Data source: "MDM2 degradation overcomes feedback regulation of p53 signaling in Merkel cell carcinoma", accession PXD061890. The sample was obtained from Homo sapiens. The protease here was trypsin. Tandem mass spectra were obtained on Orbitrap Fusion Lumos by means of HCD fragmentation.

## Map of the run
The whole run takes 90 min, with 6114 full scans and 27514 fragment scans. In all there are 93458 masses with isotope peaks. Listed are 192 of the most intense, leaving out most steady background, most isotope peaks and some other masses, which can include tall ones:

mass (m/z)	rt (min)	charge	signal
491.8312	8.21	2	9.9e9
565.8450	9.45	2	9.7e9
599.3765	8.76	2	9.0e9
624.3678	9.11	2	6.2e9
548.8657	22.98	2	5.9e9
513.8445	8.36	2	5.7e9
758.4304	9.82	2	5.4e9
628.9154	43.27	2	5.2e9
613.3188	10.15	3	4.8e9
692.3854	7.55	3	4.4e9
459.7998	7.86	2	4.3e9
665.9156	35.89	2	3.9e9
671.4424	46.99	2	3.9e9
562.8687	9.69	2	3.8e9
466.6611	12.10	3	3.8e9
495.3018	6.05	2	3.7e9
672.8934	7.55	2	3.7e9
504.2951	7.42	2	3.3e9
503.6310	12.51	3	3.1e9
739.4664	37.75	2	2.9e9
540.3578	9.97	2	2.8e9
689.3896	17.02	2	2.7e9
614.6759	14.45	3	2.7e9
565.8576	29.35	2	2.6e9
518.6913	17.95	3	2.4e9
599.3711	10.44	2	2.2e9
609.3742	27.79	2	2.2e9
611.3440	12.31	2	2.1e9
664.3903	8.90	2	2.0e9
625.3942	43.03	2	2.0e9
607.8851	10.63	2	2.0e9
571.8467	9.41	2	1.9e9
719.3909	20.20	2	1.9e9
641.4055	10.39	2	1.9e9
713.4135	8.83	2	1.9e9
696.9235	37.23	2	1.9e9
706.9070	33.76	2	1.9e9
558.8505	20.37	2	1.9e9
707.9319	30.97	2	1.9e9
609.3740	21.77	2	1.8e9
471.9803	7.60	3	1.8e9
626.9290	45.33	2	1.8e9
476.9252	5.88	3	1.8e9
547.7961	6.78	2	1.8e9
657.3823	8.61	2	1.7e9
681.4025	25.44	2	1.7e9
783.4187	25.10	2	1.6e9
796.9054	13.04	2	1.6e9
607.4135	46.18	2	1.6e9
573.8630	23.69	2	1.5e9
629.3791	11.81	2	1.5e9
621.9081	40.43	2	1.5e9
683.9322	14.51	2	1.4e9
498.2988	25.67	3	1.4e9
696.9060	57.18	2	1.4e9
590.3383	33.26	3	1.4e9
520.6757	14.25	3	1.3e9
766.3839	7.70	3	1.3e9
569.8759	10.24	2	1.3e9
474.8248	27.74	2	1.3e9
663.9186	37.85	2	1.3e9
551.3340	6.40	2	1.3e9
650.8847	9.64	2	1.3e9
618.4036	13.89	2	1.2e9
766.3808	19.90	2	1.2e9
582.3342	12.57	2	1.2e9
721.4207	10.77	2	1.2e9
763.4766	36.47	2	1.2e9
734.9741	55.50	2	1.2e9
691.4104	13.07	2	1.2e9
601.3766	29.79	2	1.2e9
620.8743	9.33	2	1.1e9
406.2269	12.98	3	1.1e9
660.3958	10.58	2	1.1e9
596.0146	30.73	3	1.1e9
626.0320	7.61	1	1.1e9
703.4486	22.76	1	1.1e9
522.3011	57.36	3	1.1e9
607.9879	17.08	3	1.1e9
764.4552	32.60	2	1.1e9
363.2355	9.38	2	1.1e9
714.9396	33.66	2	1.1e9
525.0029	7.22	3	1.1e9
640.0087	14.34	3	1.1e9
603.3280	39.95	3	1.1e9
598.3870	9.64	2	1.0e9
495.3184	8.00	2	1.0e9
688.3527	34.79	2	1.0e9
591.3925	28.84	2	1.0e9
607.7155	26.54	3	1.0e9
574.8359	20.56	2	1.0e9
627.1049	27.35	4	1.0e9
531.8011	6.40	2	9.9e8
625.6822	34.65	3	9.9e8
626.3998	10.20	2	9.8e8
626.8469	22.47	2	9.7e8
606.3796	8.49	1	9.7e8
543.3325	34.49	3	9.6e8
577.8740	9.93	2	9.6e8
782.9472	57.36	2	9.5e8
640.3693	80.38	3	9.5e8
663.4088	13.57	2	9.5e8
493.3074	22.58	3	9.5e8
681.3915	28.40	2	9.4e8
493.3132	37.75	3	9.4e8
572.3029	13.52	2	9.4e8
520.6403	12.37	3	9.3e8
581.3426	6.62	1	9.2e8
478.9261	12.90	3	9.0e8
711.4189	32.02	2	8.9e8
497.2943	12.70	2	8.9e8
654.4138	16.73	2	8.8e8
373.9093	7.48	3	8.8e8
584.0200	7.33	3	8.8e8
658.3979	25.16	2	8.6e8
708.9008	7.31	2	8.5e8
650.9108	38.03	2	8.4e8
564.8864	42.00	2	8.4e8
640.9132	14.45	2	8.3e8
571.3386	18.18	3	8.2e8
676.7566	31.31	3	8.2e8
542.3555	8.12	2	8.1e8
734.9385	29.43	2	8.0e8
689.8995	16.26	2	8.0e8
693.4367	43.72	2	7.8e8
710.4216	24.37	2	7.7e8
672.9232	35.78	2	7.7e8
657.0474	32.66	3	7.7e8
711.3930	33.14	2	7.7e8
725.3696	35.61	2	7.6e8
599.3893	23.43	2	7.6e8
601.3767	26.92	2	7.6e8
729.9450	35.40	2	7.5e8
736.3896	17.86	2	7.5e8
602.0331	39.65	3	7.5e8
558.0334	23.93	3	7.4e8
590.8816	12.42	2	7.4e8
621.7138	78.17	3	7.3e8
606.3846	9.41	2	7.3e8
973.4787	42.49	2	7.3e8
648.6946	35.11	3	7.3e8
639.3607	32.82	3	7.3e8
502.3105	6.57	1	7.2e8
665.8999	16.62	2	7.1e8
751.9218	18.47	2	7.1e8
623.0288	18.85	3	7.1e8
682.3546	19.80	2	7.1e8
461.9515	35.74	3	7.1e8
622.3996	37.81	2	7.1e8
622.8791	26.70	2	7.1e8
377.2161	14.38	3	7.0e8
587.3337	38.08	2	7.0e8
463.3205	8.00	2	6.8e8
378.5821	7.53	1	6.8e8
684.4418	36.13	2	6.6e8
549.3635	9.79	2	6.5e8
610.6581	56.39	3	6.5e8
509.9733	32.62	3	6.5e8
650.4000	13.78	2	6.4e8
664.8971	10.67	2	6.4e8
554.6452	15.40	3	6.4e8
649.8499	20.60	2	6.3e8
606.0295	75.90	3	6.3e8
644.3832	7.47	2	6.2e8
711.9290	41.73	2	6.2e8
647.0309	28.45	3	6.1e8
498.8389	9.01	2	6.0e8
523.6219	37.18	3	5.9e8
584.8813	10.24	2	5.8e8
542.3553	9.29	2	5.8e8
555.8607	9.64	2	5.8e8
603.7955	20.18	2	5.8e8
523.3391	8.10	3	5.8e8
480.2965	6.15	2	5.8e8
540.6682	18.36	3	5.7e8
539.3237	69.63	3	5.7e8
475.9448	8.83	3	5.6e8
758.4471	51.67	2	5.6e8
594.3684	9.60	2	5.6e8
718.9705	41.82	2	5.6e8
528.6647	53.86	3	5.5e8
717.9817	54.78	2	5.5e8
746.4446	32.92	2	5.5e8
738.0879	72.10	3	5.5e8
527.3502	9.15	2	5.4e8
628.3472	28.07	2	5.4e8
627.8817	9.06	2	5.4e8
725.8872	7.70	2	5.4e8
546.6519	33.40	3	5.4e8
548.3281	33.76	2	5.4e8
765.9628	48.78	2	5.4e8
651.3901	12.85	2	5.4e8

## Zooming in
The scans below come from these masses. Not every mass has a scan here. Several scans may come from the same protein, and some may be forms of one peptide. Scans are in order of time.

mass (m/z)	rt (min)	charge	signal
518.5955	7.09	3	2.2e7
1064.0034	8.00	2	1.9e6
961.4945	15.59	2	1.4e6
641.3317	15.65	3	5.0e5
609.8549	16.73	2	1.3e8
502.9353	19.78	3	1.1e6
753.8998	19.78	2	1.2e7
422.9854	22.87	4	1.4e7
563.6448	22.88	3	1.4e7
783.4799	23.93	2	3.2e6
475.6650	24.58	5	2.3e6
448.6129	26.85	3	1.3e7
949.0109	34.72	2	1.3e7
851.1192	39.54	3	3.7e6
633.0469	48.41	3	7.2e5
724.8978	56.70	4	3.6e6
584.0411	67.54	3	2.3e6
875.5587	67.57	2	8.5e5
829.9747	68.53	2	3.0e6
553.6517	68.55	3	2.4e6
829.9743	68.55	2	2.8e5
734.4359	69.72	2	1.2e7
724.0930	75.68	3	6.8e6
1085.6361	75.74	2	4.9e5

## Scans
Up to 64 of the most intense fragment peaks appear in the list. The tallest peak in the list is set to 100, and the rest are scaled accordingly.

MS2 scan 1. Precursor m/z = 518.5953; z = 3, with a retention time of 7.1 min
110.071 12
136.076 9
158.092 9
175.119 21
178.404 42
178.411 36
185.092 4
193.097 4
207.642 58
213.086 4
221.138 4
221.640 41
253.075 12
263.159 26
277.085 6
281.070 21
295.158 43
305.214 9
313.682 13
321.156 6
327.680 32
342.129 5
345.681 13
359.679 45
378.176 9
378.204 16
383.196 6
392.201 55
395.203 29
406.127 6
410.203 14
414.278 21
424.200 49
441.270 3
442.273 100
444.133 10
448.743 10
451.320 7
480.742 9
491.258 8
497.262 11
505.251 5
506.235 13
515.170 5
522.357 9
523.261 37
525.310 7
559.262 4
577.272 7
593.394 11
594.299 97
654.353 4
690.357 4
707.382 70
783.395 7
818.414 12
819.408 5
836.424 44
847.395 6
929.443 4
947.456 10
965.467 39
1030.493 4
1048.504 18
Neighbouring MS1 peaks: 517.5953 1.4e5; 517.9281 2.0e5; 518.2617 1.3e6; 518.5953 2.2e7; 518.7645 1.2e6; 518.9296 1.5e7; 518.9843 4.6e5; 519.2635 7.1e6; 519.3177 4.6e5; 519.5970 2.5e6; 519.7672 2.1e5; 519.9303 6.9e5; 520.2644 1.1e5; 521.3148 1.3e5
Fragment assignments: y1 175.119; y3 395.203; y4 523.261; y5 594.299; y6 707.382; y7 836.424; y8 965.467; b1 442.273; b1(2+) 221.640; b2(2+) 295.158; b3(2+) 359.679; b4 847.395; b4(2+) 424.200; b5(2+) 480.742; y1-17 158.092; y2-17 321.156; y3-17 378.176; y4-18 505.251; y4-17 506.235; y5-17 577.272; y6-17(2+) 345.681; y7-18 818.414; y7-17(2+) 410.203; y8-18 947.456; y9-64 1048.504; b2-64 525.310; b3-64 654.353; b4-64 783.395; a1 414.278; a3 690.357; precursor-64(3+) 497.262; internal-M(ox)E 277.085; internal-M(ox)EE 406.127; imm(H) 110.071; imm(Y) 136.076; intact tag 305.214
Candidates:
1. (tmtpro)-HM(ox)EELAQGYR | very strong, 99%

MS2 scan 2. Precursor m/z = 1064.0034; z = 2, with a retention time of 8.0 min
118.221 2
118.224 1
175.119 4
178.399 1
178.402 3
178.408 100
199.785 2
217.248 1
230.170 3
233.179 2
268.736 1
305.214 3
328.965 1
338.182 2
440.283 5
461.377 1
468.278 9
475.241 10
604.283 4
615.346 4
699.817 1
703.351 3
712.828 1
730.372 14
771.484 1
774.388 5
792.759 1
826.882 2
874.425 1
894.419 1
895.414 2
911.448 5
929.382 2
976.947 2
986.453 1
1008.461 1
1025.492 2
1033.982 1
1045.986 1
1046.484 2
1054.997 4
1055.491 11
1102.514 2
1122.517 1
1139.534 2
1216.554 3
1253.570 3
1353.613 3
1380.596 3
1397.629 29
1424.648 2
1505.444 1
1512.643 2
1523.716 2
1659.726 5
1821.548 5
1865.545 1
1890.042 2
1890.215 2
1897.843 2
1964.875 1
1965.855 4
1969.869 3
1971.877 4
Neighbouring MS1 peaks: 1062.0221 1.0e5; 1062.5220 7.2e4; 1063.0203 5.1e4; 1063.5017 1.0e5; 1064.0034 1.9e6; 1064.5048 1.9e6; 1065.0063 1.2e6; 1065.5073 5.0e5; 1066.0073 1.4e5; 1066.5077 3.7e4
Fragment assignments: y1 175.119; y2 338.182; y3 475.241; y4 604.283; y5 703.351; y6 774.388; y7 911.448; y8 1025.492; y9 1139.534; y11 1253.570; y13 1397.629; y14 1512.643; y15 1659.726; b1 468.278; b2 615.346; b3 730.372; b5 874.425; b8 1102.514; b9 1216.554; b10 1353.613; b11 1424.648; b11(2+) 712.828; b12 1523.716; b13(2+) 826.882; b14(2+) 895.414; b15(2+) 976.947; y7-17 894.419; y8-17 1008.461; y13-17 1380.596; a1 440.283; precursor-18(2+) 1054.997; precursor-17(2+) 1055.491; intact tag 305.214
Candidates:
1. (tmtpro)-YFDGSGGNNHAVEHYR | very strong, 99%

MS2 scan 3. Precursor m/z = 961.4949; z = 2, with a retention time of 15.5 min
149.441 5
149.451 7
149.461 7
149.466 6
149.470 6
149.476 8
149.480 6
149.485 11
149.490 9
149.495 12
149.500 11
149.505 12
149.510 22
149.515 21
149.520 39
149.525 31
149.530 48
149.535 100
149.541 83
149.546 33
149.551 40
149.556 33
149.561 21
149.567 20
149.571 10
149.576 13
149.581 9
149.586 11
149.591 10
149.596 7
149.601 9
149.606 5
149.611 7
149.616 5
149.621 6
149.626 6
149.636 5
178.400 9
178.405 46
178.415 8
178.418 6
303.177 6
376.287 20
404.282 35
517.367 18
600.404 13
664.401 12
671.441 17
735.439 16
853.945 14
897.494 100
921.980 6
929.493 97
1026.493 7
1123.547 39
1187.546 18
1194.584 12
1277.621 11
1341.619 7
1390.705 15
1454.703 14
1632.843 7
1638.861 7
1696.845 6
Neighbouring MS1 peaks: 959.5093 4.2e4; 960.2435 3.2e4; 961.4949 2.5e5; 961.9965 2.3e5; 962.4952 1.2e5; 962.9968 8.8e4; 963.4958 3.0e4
Fragment assignments: y2 303.177; y10 1187.546; b1 404.282; b2 517.367; b3 664.401; b4 735.439; y9-64 1026.493; y10-64 1123.547; y11-64 1194.584; y12-64 1341.619; y13-64 1454.703; b3-64 600.404; b4-64 671.441; a1 376.287; precursor-64(2+) 929.493
Candidates:
1. (tmtpro)-VLM(ox)APPSM(ox)VNNEQR | strong, 90%

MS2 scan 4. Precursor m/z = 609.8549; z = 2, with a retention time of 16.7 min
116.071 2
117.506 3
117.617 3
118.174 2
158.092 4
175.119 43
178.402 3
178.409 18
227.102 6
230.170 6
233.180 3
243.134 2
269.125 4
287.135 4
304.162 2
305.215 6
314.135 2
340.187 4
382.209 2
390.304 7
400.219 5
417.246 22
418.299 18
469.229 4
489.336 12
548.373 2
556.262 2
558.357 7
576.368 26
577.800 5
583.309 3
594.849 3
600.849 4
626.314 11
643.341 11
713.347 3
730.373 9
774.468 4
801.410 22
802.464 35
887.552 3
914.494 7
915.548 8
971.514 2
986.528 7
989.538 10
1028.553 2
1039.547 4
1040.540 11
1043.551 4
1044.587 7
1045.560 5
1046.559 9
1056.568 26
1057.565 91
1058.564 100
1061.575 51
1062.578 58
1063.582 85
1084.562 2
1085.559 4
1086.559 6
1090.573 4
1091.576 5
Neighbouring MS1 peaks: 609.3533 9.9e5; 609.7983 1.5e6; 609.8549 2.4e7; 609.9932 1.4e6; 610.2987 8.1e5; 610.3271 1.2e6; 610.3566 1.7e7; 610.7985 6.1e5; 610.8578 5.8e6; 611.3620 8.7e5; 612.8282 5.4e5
Fragment assignments: y1 175.119; y2 304.162; y3 417.246; y5 643.341; y6 730.373; y7 801.410; b1 418.299; b2 489.336; b3 576.368; b5 802.464; b6 915.548; b7 1044.587; y1-17 158.092; y2-17 287.135; y3-17 400.219; y5-17 626.314; y6-17 713.347; b3-18 558.357; a1 390.304; a3 548.373; a5 774.468; a6 887.552; precursor-18(2+) 600.849; internal-SPE 314.135; internal-PEL 340.187; internal-PELE 469.229; intact tag 305.215
Candidates:
1. (tmtpro)-LASPELER | very strong, 99%

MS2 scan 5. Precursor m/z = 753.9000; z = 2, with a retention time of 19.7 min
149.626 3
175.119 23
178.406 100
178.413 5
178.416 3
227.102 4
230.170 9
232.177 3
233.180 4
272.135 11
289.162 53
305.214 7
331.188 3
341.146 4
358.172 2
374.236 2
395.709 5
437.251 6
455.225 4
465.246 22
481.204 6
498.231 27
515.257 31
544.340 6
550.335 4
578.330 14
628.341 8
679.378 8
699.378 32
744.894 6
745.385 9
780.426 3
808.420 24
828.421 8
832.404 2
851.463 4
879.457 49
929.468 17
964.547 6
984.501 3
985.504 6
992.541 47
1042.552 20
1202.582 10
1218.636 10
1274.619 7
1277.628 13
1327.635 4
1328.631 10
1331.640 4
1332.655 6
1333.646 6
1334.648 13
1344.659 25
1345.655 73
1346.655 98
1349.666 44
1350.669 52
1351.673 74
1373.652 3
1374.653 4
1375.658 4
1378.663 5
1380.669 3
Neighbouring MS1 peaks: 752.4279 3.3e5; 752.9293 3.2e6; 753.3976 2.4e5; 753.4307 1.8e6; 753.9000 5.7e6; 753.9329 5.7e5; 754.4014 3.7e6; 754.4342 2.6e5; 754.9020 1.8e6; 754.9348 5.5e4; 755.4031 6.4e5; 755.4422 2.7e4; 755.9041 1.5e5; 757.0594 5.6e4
Fragment assignments: y1 175.119; y2 289.162; y4 515.257; y5 628.341; y6 699.378; y7 828.421; y8 929.468; y9 1042.552; b1 465.246; b2 578.330; b3 679.378; b4 808.420; b5 879.457; b6 992.541; b8 1218.636; y2-17 272.135; y4-17 498.231; a1 437.251; a2 550.335; a4 780.426; a5 851.463; a6 964.547; precursor-18(2+) 744.894; precursor-17(2+) 745.385; internal-PE 227.102; internal-PEN 341.146; intact tag 305.214
Candidates:
1. (tmtpro)-C(cam)LTEALPENR | very strong, 99%

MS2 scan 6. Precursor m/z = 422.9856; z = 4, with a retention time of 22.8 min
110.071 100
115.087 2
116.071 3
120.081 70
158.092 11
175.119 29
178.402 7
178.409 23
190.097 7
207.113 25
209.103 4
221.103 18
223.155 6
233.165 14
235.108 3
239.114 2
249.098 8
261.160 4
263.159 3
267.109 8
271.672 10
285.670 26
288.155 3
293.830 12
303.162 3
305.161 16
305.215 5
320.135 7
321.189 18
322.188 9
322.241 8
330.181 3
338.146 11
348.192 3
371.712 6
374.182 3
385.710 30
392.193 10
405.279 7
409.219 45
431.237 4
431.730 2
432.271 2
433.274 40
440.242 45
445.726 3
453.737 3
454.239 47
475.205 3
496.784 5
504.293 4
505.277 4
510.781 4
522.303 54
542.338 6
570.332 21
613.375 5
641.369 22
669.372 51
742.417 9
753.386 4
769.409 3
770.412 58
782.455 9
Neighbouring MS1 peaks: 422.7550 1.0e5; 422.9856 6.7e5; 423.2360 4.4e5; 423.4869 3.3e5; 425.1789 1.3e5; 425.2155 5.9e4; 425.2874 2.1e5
Fragment assignments: y1 175.119; y2 322.188; y3 409.219; y4 522.303; y5 669.372; y6 782.455; b1 433.274; b2 570.332; b2(2+) 285.670; b3 641.369; b3(2+) 321.189; b4 770.412; b4(2+) 385.710; b5(2+) 454.239; b5(3+) 303.162; b6(2+) 510.781; y1-17 158.092; y2-17 305.161; y3-17 392.193; y4-18 504.293; y4-17 505.277; b4-17 753.386; b5-17(2+) 445.726; a1 405.279; a2 542.338; a3 613.375; a4 742.417; internal-SF-28 207.113; internal-HA 209.103; internal-IF-28 233.165; internal-SF 235.108; internal-EH-28 239.114; internal-EH-18 249.098; internal-IF 261.160; internal-EH 267.109; internal-HAE-18 320.135; internal-FLS-18 330.181; internal-HAE 338.146; internal-FLS 348.192; internal-HAEH 475.205; imm(H) 110.071; imm(F) 120.081; intact tag 305.215
Candidates:
1. (tmtpro)-QHAEHIFLSFR | very strong, 99%

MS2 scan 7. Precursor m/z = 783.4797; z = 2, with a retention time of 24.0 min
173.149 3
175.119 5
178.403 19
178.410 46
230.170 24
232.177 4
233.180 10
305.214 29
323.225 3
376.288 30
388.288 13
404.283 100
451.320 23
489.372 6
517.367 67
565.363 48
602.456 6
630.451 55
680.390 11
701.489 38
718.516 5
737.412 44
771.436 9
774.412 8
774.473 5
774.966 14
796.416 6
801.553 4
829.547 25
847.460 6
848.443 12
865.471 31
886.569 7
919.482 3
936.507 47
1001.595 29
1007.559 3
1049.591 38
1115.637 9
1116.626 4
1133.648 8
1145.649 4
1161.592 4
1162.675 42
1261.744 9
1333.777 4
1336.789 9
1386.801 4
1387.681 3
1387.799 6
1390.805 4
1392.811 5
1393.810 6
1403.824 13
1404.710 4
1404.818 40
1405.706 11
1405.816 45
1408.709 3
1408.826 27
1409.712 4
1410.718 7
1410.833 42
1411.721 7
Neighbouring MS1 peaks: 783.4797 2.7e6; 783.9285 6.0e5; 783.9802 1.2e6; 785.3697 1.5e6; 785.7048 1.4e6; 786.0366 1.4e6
Fragment assignments: y1 451.320; y2 565.363; y3 680.390; y4 737.412; y5 865.471; y6 936.507; y7 1049.591; y8 1162.675; b1 404.283; b2 517.367; b3 630.451; b4 701.489; b5 829.547; b6 886.569; b7 1001.595; b8 1115.637; y5-18 847.460; y5-17 848.443; y6-17 919.482; y8-17 1145.649; a1 376.288; a2 489.372; a3 602.456; a5 801.553; precursor-18(2+) 774.473; precursor-17(2+) 774.966; intact tag 305.214
Candidates:
1. (tmtpro)-VILAQGDNK(tmtpro) | very strong, 99%

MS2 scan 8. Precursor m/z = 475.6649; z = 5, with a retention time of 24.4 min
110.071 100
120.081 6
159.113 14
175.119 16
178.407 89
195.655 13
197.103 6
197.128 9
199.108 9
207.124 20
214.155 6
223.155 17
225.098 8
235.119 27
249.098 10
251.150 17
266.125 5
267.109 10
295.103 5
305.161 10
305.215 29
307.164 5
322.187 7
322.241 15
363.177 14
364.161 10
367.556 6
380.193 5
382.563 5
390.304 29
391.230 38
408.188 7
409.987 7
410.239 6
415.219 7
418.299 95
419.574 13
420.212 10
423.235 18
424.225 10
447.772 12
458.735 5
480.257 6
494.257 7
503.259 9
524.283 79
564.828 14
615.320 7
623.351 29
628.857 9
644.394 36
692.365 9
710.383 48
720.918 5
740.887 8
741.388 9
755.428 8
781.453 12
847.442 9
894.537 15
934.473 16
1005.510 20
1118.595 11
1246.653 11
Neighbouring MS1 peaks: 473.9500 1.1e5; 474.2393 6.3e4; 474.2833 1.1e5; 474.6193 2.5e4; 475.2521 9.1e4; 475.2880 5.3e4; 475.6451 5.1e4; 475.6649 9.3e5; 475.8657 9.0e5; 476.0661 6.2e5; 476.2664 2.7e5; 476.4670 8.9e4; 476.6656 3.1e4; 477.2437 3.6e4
Fragment assignments: y1 175.119; y2 322.187; y3 423.235; y4 524.283; y5 623.351; y6 710.383; y7 847.442; y7(2+) 424.225; y8 934.473; y9 1005.510; y9(2+) 503.259; y10 1118.595; y11 1246.653; y12(2+) 692.365; y13(2+) 740.887; y13(3+) 494.257; b1 418.299; b3 644.394; b4 781.453; b4(2+) 391.230; b5 894.537; b5(2+) 447.772; b7(2+) 564.828; b8(2+) 628.857; b8(3+) 419.574; b10(2+) 720.918; y2-17 305.161; y7-18(2+) 415.219; y8-18(2+) 458.735; y11-17(2+) 615.320; b11-18(2+) 755.428; a1 390.304; internal-SH-28 197.103; internal-PH-28 207.124; internal-HL-28 223.155; internal-SH 225.098; internal-PH 235.119; internal-EH-18 249.098; internal-HL 251.150; internal-HQ 266.125; internal-EH 267.109; internal-PHQ 363.177; internal-PEH 364.161; internal-EHL 380.193; imm(H) 110.071; imm(F) 120.081; intact tag 305.215; y13(2+) iso1 741.388
Candidates:
1. (tmtpro)-IPEHLPHQIASHSVTTFR | very strong, 99%

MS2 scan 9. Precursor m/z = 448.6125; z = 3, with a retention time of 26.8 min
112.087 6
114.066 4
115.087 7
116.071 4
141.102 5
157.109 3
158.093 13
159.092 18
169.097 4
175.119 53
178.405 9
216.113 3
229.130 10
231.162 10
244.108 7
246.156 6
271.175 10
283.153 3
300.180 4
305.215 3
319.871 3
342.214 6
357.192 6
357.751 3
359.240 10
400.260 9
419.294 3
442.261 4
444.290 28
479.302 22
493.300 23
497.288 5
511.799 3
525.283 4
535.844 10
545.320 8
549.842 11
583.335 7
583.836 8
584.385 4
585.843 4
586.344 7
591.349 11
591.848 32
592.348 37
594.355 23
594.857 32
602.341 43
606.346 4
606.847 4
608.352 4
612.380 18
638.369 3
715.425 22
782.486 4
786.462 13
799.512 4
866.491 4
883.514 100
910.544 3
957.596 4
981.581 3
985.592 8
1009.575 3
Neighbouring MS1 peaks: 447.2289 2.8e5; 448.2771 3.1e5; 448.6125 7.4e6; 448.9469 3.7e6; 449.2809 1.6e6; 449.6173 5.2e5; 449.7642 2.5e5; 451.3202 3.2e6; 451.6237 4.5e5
Fragment assignments: y1 175.119; y2 246.156; y3 359.240; y4 545.320; y5 602.341; y6 715.425; y7 786.462; y8 883.514; y8(2+) 442.261; b1(2+) 231.162; b5 799.512; b5(2+) 400.260; b6 985.592; b6(2+) 493.300; b7(2+) 549.842; y1-18 157.109; y1-17 158.093; y2-17 229.130; y3-17 342.214; y8-17 866.491; b2-17(2+) 271.175; b3-17 612.380; b5-17 782.486; a6 957.596; internal-PA-28 141.102; internal-PA 169.097; internal-GW-28 216.113; internal-GW 244.108; internal-LGW 357.192; internal-PALGW 525.283; internal-PALGWL 638.369; imm(R-17) 112.087; imm(W) 159.092; intact tag 305.215
Candidates:
1. (tmtpro)-RPALGWLAR | very strong, 99%

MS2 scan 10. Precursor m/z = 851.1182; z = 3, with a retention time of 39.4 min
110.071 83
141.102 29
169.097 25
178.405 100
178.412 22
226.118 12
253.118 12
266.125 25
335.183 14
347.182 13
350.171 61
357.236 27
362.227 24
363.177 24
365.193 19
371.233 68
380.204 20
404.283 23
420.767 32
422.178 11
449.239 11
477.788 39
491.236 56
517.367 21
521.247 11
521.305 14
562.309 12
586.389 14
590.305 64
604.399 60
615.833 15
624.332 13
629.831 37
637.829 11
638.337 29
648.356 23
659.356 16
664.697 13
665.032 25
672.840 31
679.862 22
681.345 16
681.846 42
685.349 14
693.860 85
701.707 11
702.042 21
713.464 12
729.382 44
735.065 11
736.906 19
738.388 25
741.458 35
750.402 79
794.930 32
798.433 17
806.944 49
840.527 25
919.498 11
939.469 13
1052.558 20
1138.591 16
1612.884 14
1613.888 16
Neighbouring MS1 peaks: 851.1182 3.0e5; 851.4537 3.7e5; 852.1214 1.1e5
Fragment assignments: y2 253.118; y3 350.171; y4 449.239; y8 939.469; y9 1052.558; b1 404.283; b2 517.367; b3 604.399; b4 741.458; b4(2+) 371.233; b5 840.527; b5(2+) 420.767; b6(2+) 477.788; b7(2+) 521.305; b9(2+) 629.831; b10(2+) 693.860; b11(2+) 750.402; b12 1612.884; b12(2+) 806.944; b14(2+) 919.498; b3-18 586.389; b4-18(2+) 362.227; b10-17(2+) 685.349; b12-17(2+) 798.433; a4 713.464; internal-PA-28 141.102; internal-PA 169.097; internal-PQ 226.118; internal-QH 266.125; internal-PQH 363.177; internal-HQV 365.193; internal-PQHQ 491.236; internal-PQHQV 590.305; imm(H) 110.071; b12 iso1 1613.888
Candidates:
1. (tmtpro)-VLSHVNSGC(cam)QLLPQHQVPAY | very strong, 99%

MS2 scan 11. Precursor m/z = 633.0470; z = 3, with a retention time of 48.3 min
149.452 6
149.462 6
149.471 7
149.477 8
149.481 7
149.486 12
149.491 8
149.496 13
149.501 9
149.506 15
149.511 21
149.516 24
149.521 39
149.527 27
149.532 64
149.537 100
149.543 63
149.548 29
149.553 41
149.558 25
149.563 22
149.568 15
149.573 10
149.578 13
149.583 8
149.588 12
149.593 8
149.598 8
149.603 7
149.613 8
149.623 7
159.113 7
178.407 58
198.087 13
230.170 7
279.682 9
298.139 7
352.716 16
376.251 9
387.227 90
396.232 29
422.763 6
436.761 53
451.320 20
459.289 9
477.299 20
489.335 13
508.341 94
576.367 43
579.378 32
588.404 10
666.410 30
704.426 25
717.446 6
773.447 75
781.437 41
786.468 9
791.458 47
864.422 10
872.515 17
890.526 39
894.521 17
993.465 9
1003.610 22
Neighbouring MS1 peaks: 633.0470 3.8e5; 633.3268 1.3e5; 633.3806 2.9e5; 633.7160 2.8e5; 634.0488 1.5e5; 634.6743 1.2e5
Fragment assignments: y1 451.320; y2 508.341; y3 579.378; y4 666.410; y5 781.437; y6 894.521; b1 376.251; b2 477.299; b3 576.367; b4 704.426; b5 791.458; b6 890.526; b7 1003.610; b2-18 459.289; b5-18 773.447; b6-18 872.515
Candidates:
1. (tmtpro)-ATVQSVLLDSAGK(tmtpro) | very strong, 99%

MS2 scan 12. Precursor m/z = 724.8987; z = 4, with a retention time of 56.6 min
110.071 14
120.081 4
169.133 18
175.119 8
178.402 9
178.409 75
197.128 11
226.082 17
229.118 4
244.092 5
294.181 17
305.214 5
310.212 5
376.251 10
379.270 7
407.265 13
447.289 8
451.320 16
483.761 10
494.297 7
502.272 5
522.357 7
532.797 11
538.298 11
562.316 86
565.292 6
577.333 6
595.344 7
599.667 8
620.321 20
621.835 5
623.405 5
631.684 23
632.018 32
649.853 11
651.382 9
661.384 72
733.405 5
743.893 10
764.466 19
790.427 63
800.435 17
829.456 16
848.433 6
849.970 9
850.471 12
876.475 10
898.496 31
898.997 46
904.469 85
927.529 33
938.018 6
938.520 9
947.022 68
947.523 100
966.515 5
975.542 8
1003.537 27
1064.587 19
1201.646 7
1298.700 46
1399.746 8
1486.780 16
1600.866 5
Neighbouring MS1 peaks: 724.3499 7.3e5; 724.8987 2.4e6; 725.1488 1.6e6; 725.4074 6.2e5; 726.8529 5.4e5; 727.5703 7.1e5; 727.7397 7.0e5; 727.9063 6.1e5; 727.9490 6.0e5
Fragment assignments: y1 175.119; y4 538.298; y5 651.382; y6 764.466; y7 927.529; y8 1064.587; y8(2+) 532.797; y9 1201.646; y10 1298.700; y10(2+) 649.853; y11 1399.746; y12 1486.780; y12(2+) 743.893; y13(2+) 800.435; y14(2+) 849.970; y15(2+) 898.496; y16(2+) 947.022; y16(3+) 631.684; b1 376.251; b2 447.289; b3 562.316; b4 661.384; b5 790.427; b6 904.469; b7 1003.537; y16-18(2+) 938.018; a6 876.475; a7 975.542; internal-VP-28 169.133; internal-VP 197.128; internal-EN-18 226.082; internal-VE 229.118; internal-EN 244.092; internal-VPP 294.181; internal-PVI 310.212; internal-PPVI 407.265; internal-PPVIS 494.297; internal-PPVIST 595.344; imm(H) 110.071; intact tag 305.214; y16(3+) iso1 632.018; y14(2+) iso1 850.471; y15(2+) iso1 898.997; y16-18(2+) iso1 938.520; y16(2+) iso1 947.523
Candidates:
1. (tmtpro)-AADVENVPPVISTPHHYLISIYR as its M+1 isotope | very strong, 99%

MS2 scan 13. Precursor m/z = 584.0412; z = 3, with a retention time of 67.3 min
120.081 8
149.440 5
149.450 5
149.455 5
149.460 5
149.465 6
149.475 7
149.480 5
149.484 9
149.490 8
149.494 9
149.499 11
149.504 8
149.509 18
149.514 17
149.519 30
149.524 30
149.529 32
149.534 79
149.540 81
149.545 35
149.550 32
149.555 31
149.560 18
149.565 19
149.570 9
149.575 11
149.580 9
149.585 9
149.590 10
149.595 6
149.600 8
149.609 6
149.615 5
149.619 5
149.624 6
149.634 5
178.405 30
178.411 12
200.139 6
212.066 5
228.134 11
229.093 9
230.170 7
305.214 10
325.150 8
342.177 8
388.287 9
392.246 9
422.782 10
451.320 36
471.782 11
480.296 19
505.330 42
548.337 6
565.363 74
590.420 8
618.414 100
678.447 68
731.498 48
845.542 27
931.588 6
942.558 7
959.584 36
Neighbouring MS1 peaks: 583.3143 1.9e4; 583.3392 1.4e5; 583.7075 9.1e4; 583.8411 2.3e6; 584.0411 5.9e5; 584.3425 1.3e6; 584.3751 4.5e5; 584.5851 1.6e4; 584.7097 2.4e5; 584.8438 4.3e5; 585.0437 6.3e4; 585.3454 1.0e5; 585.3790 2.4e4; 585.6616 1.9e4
Fragment assignments: y1 451.320; y2 565.363; y3 678.447; b1 392.246; b2 505.330; b3 618.414; b4 731.498; b5 845.542; b6 959.584; y2-17 548.337; b6-17 942.558; a3 590.420; a6 931.588; internal-LNN 342.177; intact tag 305.214
Candidates:
1. (tmtpro)-SLILNNIINK(tmtpro) | very strong, 99%

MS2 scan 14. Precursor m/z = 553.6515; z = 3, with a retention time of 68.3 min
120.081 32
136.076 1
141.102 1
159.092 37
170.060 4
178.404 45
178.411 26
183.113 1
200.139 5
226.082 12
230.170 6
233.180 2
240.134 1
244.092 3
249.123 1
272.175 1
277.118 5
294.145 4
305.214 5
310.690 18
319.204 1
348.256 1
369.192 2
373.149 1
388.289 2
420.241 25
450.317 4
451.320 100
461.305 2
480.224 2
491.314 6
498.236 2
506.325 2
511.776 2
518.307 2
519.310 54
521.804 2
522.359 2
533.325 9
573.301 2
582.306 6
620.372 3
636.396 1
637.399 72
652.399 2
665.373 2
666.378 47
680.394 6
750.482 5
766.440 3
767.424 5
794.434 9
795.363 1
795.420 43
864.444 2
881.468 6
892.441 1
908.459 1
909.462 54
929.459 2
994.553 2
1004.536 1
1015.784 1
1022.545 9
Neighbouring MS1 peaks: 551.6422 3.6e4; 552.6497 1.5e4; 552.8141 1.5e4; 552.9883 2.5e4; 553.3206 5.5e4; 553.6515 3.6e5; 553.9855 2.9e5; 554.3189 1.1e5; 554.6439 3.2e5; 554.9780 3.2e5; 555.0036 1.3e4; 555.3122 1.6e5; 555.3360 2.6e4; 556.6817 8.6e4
Fragment assignments: y1 451.320; y2 637.399; y2(2+) 319.204; y3 750.482; b1 420.241; b2 519.310; b3 666.378; b4 795.420; b5 909.462; b6 1022.545; y2-17 620.372; y2-17(2+) 310.690; b5-17 892.441; b6-18 1004.536; a2 491.314; a4 767.424; a5 881.468; a6 994.553; internal-EN-18 226.082; internal-EN 244.092; internal-FE-28 249.123; internal-FE 277.118; imm(F) 120.081; imm(W) 159.092; intact tag 305.214
Candidates:
1. (tmtpro)-DVFENLWK(tmtpro) | very strong, 99%

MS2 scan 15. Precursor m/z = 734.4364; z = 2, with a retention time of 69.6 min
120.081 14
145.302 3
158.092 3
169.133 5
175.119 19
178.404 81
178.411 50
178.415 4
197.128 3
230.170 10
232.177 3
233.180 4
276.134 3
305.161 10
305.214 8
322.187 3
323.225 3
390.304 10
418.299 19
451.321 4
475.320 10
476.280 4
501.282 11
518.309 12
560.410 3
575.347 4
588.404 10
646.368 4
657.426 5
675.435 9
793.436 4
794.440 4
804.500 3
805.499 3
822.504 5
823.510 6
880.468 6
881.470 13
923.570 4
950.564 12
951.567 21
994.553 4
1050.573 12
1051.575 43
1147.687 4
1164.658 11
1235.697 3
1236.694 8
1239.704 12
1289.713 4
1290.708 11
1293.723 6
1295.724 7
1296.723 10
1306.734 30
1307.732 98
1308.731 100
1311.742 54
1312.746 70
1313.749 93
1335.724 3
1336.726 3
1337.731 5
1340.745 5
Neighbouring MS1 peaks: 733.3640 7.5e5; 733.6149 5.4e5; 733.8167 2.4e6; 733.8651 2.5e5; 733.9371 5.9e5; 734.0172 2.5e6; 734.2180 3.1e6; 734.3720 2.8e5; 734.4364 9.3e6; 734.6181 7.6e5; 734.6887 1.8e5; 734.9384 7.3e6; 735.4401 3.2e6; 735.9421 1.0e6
Fragment assignments: y1 175.119; y2 322.187; y4 518.309; y5 646.368; y6 793.436; y7 880.468; y9 1050.573; b1 418.299; b2 475.320; b3 588.404; b4 675.435; b5 822.504; b6 950.564; y1-17 158.092; y2-17 305.161; y4-17 501.282; b4-18 657.426; b5-18 804.500; a1 390.304; a3 560.410; imm(F) 120.081; intact tag 305.214; y6 iso1 794.440
Candidates:
1. (tmtpro)-LGISFQPVFR | very strong, 99%

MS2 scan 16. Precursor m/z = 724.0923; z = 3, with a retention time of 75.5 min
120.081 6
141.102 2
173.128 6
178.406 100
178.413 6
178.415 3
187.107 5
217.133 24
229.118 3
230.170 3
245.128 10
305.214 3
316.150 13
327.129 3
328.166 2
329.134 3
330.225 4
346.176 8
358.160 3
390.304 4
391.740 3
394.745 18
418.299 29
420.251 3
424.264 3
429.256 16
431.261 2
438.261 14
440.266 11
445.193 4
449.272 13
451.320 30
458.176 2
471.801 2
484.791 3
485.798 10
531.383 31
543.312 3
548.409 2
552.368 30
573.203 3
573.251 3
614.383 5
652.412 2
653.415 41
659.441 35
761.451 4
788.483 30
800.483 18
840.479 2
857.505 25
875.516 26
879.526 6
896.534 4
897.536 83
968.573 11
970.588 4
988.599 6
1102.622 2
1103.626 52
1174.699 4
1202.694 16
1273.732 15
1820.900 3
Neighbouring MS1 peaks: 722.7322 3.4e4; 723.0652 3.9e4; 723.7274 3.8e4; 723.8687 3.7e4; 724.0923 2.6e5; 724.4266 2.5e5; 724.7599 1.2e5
Fragment assignments: y1 451.320; y2 552.368; y3 653.415; y4 800.483; y5 897.536; y5(2+) 449.272; y6 968.573; y6(2+) 484.791; b1 418.299; b2 531.383; b3 659.441; b4 788.483; b5 875.516; b6 988.599; b7 1103.626; b8 1202.694; b9 1273.732; y4-18(2+) 391.740; y5-18 879.526; y5-18(2+) 440.266; b5-18 857.505; b6-18 970.588; a1 390.304; a8 1174.699; internal-PF-28 217.133; internal-ID 229.118; internal-PF 245.128; internal-SID 316.150; internal-PFT-18 328.166; internal-PFT 346.176; internal-ESID 445.193; imm(F) 120.081; intact tag 305.214
Candidates:
1. (tmtpro)-ILQESIDVAPFTTK(tmtpro) | very strong, 99%

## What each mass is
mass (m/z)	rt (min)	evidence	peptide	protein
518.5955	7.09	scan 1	(tmtpro)-HM(ox)EELAQGYR	POLR3B
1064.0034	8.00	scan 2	(tmtpro)-YFDGSGGNNHAVEHYR	USP5
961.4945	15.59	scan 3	(tmtpro)-VLM(ox)APPSM(ox)VNNEQR	XPO4
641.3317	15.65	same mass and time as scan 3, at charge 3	(tmtpro)-VLM(ox)APPSM(ox)VNNEQR	XPO4
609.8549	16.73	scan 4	(tmtpro)-LASPELER	JUND (or a close relative)
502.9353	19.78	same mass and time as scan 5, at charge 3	(tmtpro)-C(cam)LTEALPENR	KNTC1
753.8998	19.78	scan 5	(tmtpro)-C(cam)LTEALPENR	KNTC1
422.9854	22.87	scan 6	(tmtpro)-QHAEHIFLSFR	XPO4
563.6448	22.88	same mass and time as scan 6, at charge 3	(tmtpro)-QHAEHIFLSFR	XPO4
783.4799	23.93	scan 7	(tmtpro)-VILAQGDNK(tmtpro)	POLR3B
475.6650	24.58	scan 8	(tmtpro)-IPEHLPHQIASHSVTTFR	JMJD1C
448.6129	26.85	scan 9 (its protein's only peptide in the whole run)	(tmtpro)-RPALGWLAR	ZFPL1 (rests on one peptide)
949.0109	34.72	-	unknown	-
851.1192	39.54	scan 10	(tmtpro)-VLSHVNSGC(cam)QLLPQHQVPAY	JUND
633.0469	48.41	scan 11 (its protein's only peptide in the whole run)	(tmtpro)-ATVQSVLLDSAGK(tmtpro)	RETSAT (rests on one peptide)
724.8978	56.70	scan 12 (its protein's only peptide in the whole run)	(tmtpro)-AADVENVPPVISTPHHYLISIYR as its M+1 isotope	AP3M1 (rests on one peptide)
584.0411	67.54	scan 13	(tmtpro)-SLILNNIINK(tmtpro)	KNTC1
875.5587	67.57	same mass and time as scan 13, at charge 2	(tmtpro)-SLILNNIINK(tmtpro)	KNTC1
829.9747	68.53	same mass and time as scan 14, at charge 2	(tmtpro)-DVFENLWK(tmtpro)	KNTC1
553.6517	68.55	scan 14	(tmtpro)-DVFENLWK(tmtpro)	KNTC1
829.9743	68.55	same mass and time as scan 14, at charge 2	(tmtpro)-DVFENLWK(tmtpro)	KNTC1
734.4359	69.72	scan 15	(tmtpro)-LGISFQPVFR	KNTC1
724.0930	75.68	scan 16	(tmtpro)-ILQESIDVAPFTTK(tmtpro)	JMJD1C
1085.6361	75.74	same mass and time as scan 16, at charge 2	(tmtpro)-ILQESIDVAPFTTK(tmtpro)	JMJD1C

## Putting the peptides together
- Scans 1 and 7: 2 peptides of DNA-directed RNA polymerase III subunit RPC2 (POLR3B, Q9NW08). These scans cover residues 342-350 and 610-619 of its 1133 residues.
- Scans 3 and 6: 2 peptides of Exportin-4 (XPO4, Q9C0E2). These scans cover residues 21-45 of its 1151 residues.
- Scans 4 and 10: 2 peptides of Transcription factor JunD (JUND, P17535). These scans cover residues 98-105 and 328-347 of its 347 residues. 1 of the peptides could also come from a close relative.
- Scans 5, 13, 14 and 15: 4 peptides of Kinetochore-associated protein 1 (KNTC1, P50748). These scans cover residues 390-399, 1356-1363, 1414-1423 and 2126-2135 of its 2209 residues.
- Scans 8 and 16: 2 peptides of Probable JmjC domain-containing histone demethylation protein 2C (JMJD1C, Q15652). These scans cover residues 1025-1038 and 1163-1180 of its 2540 residues.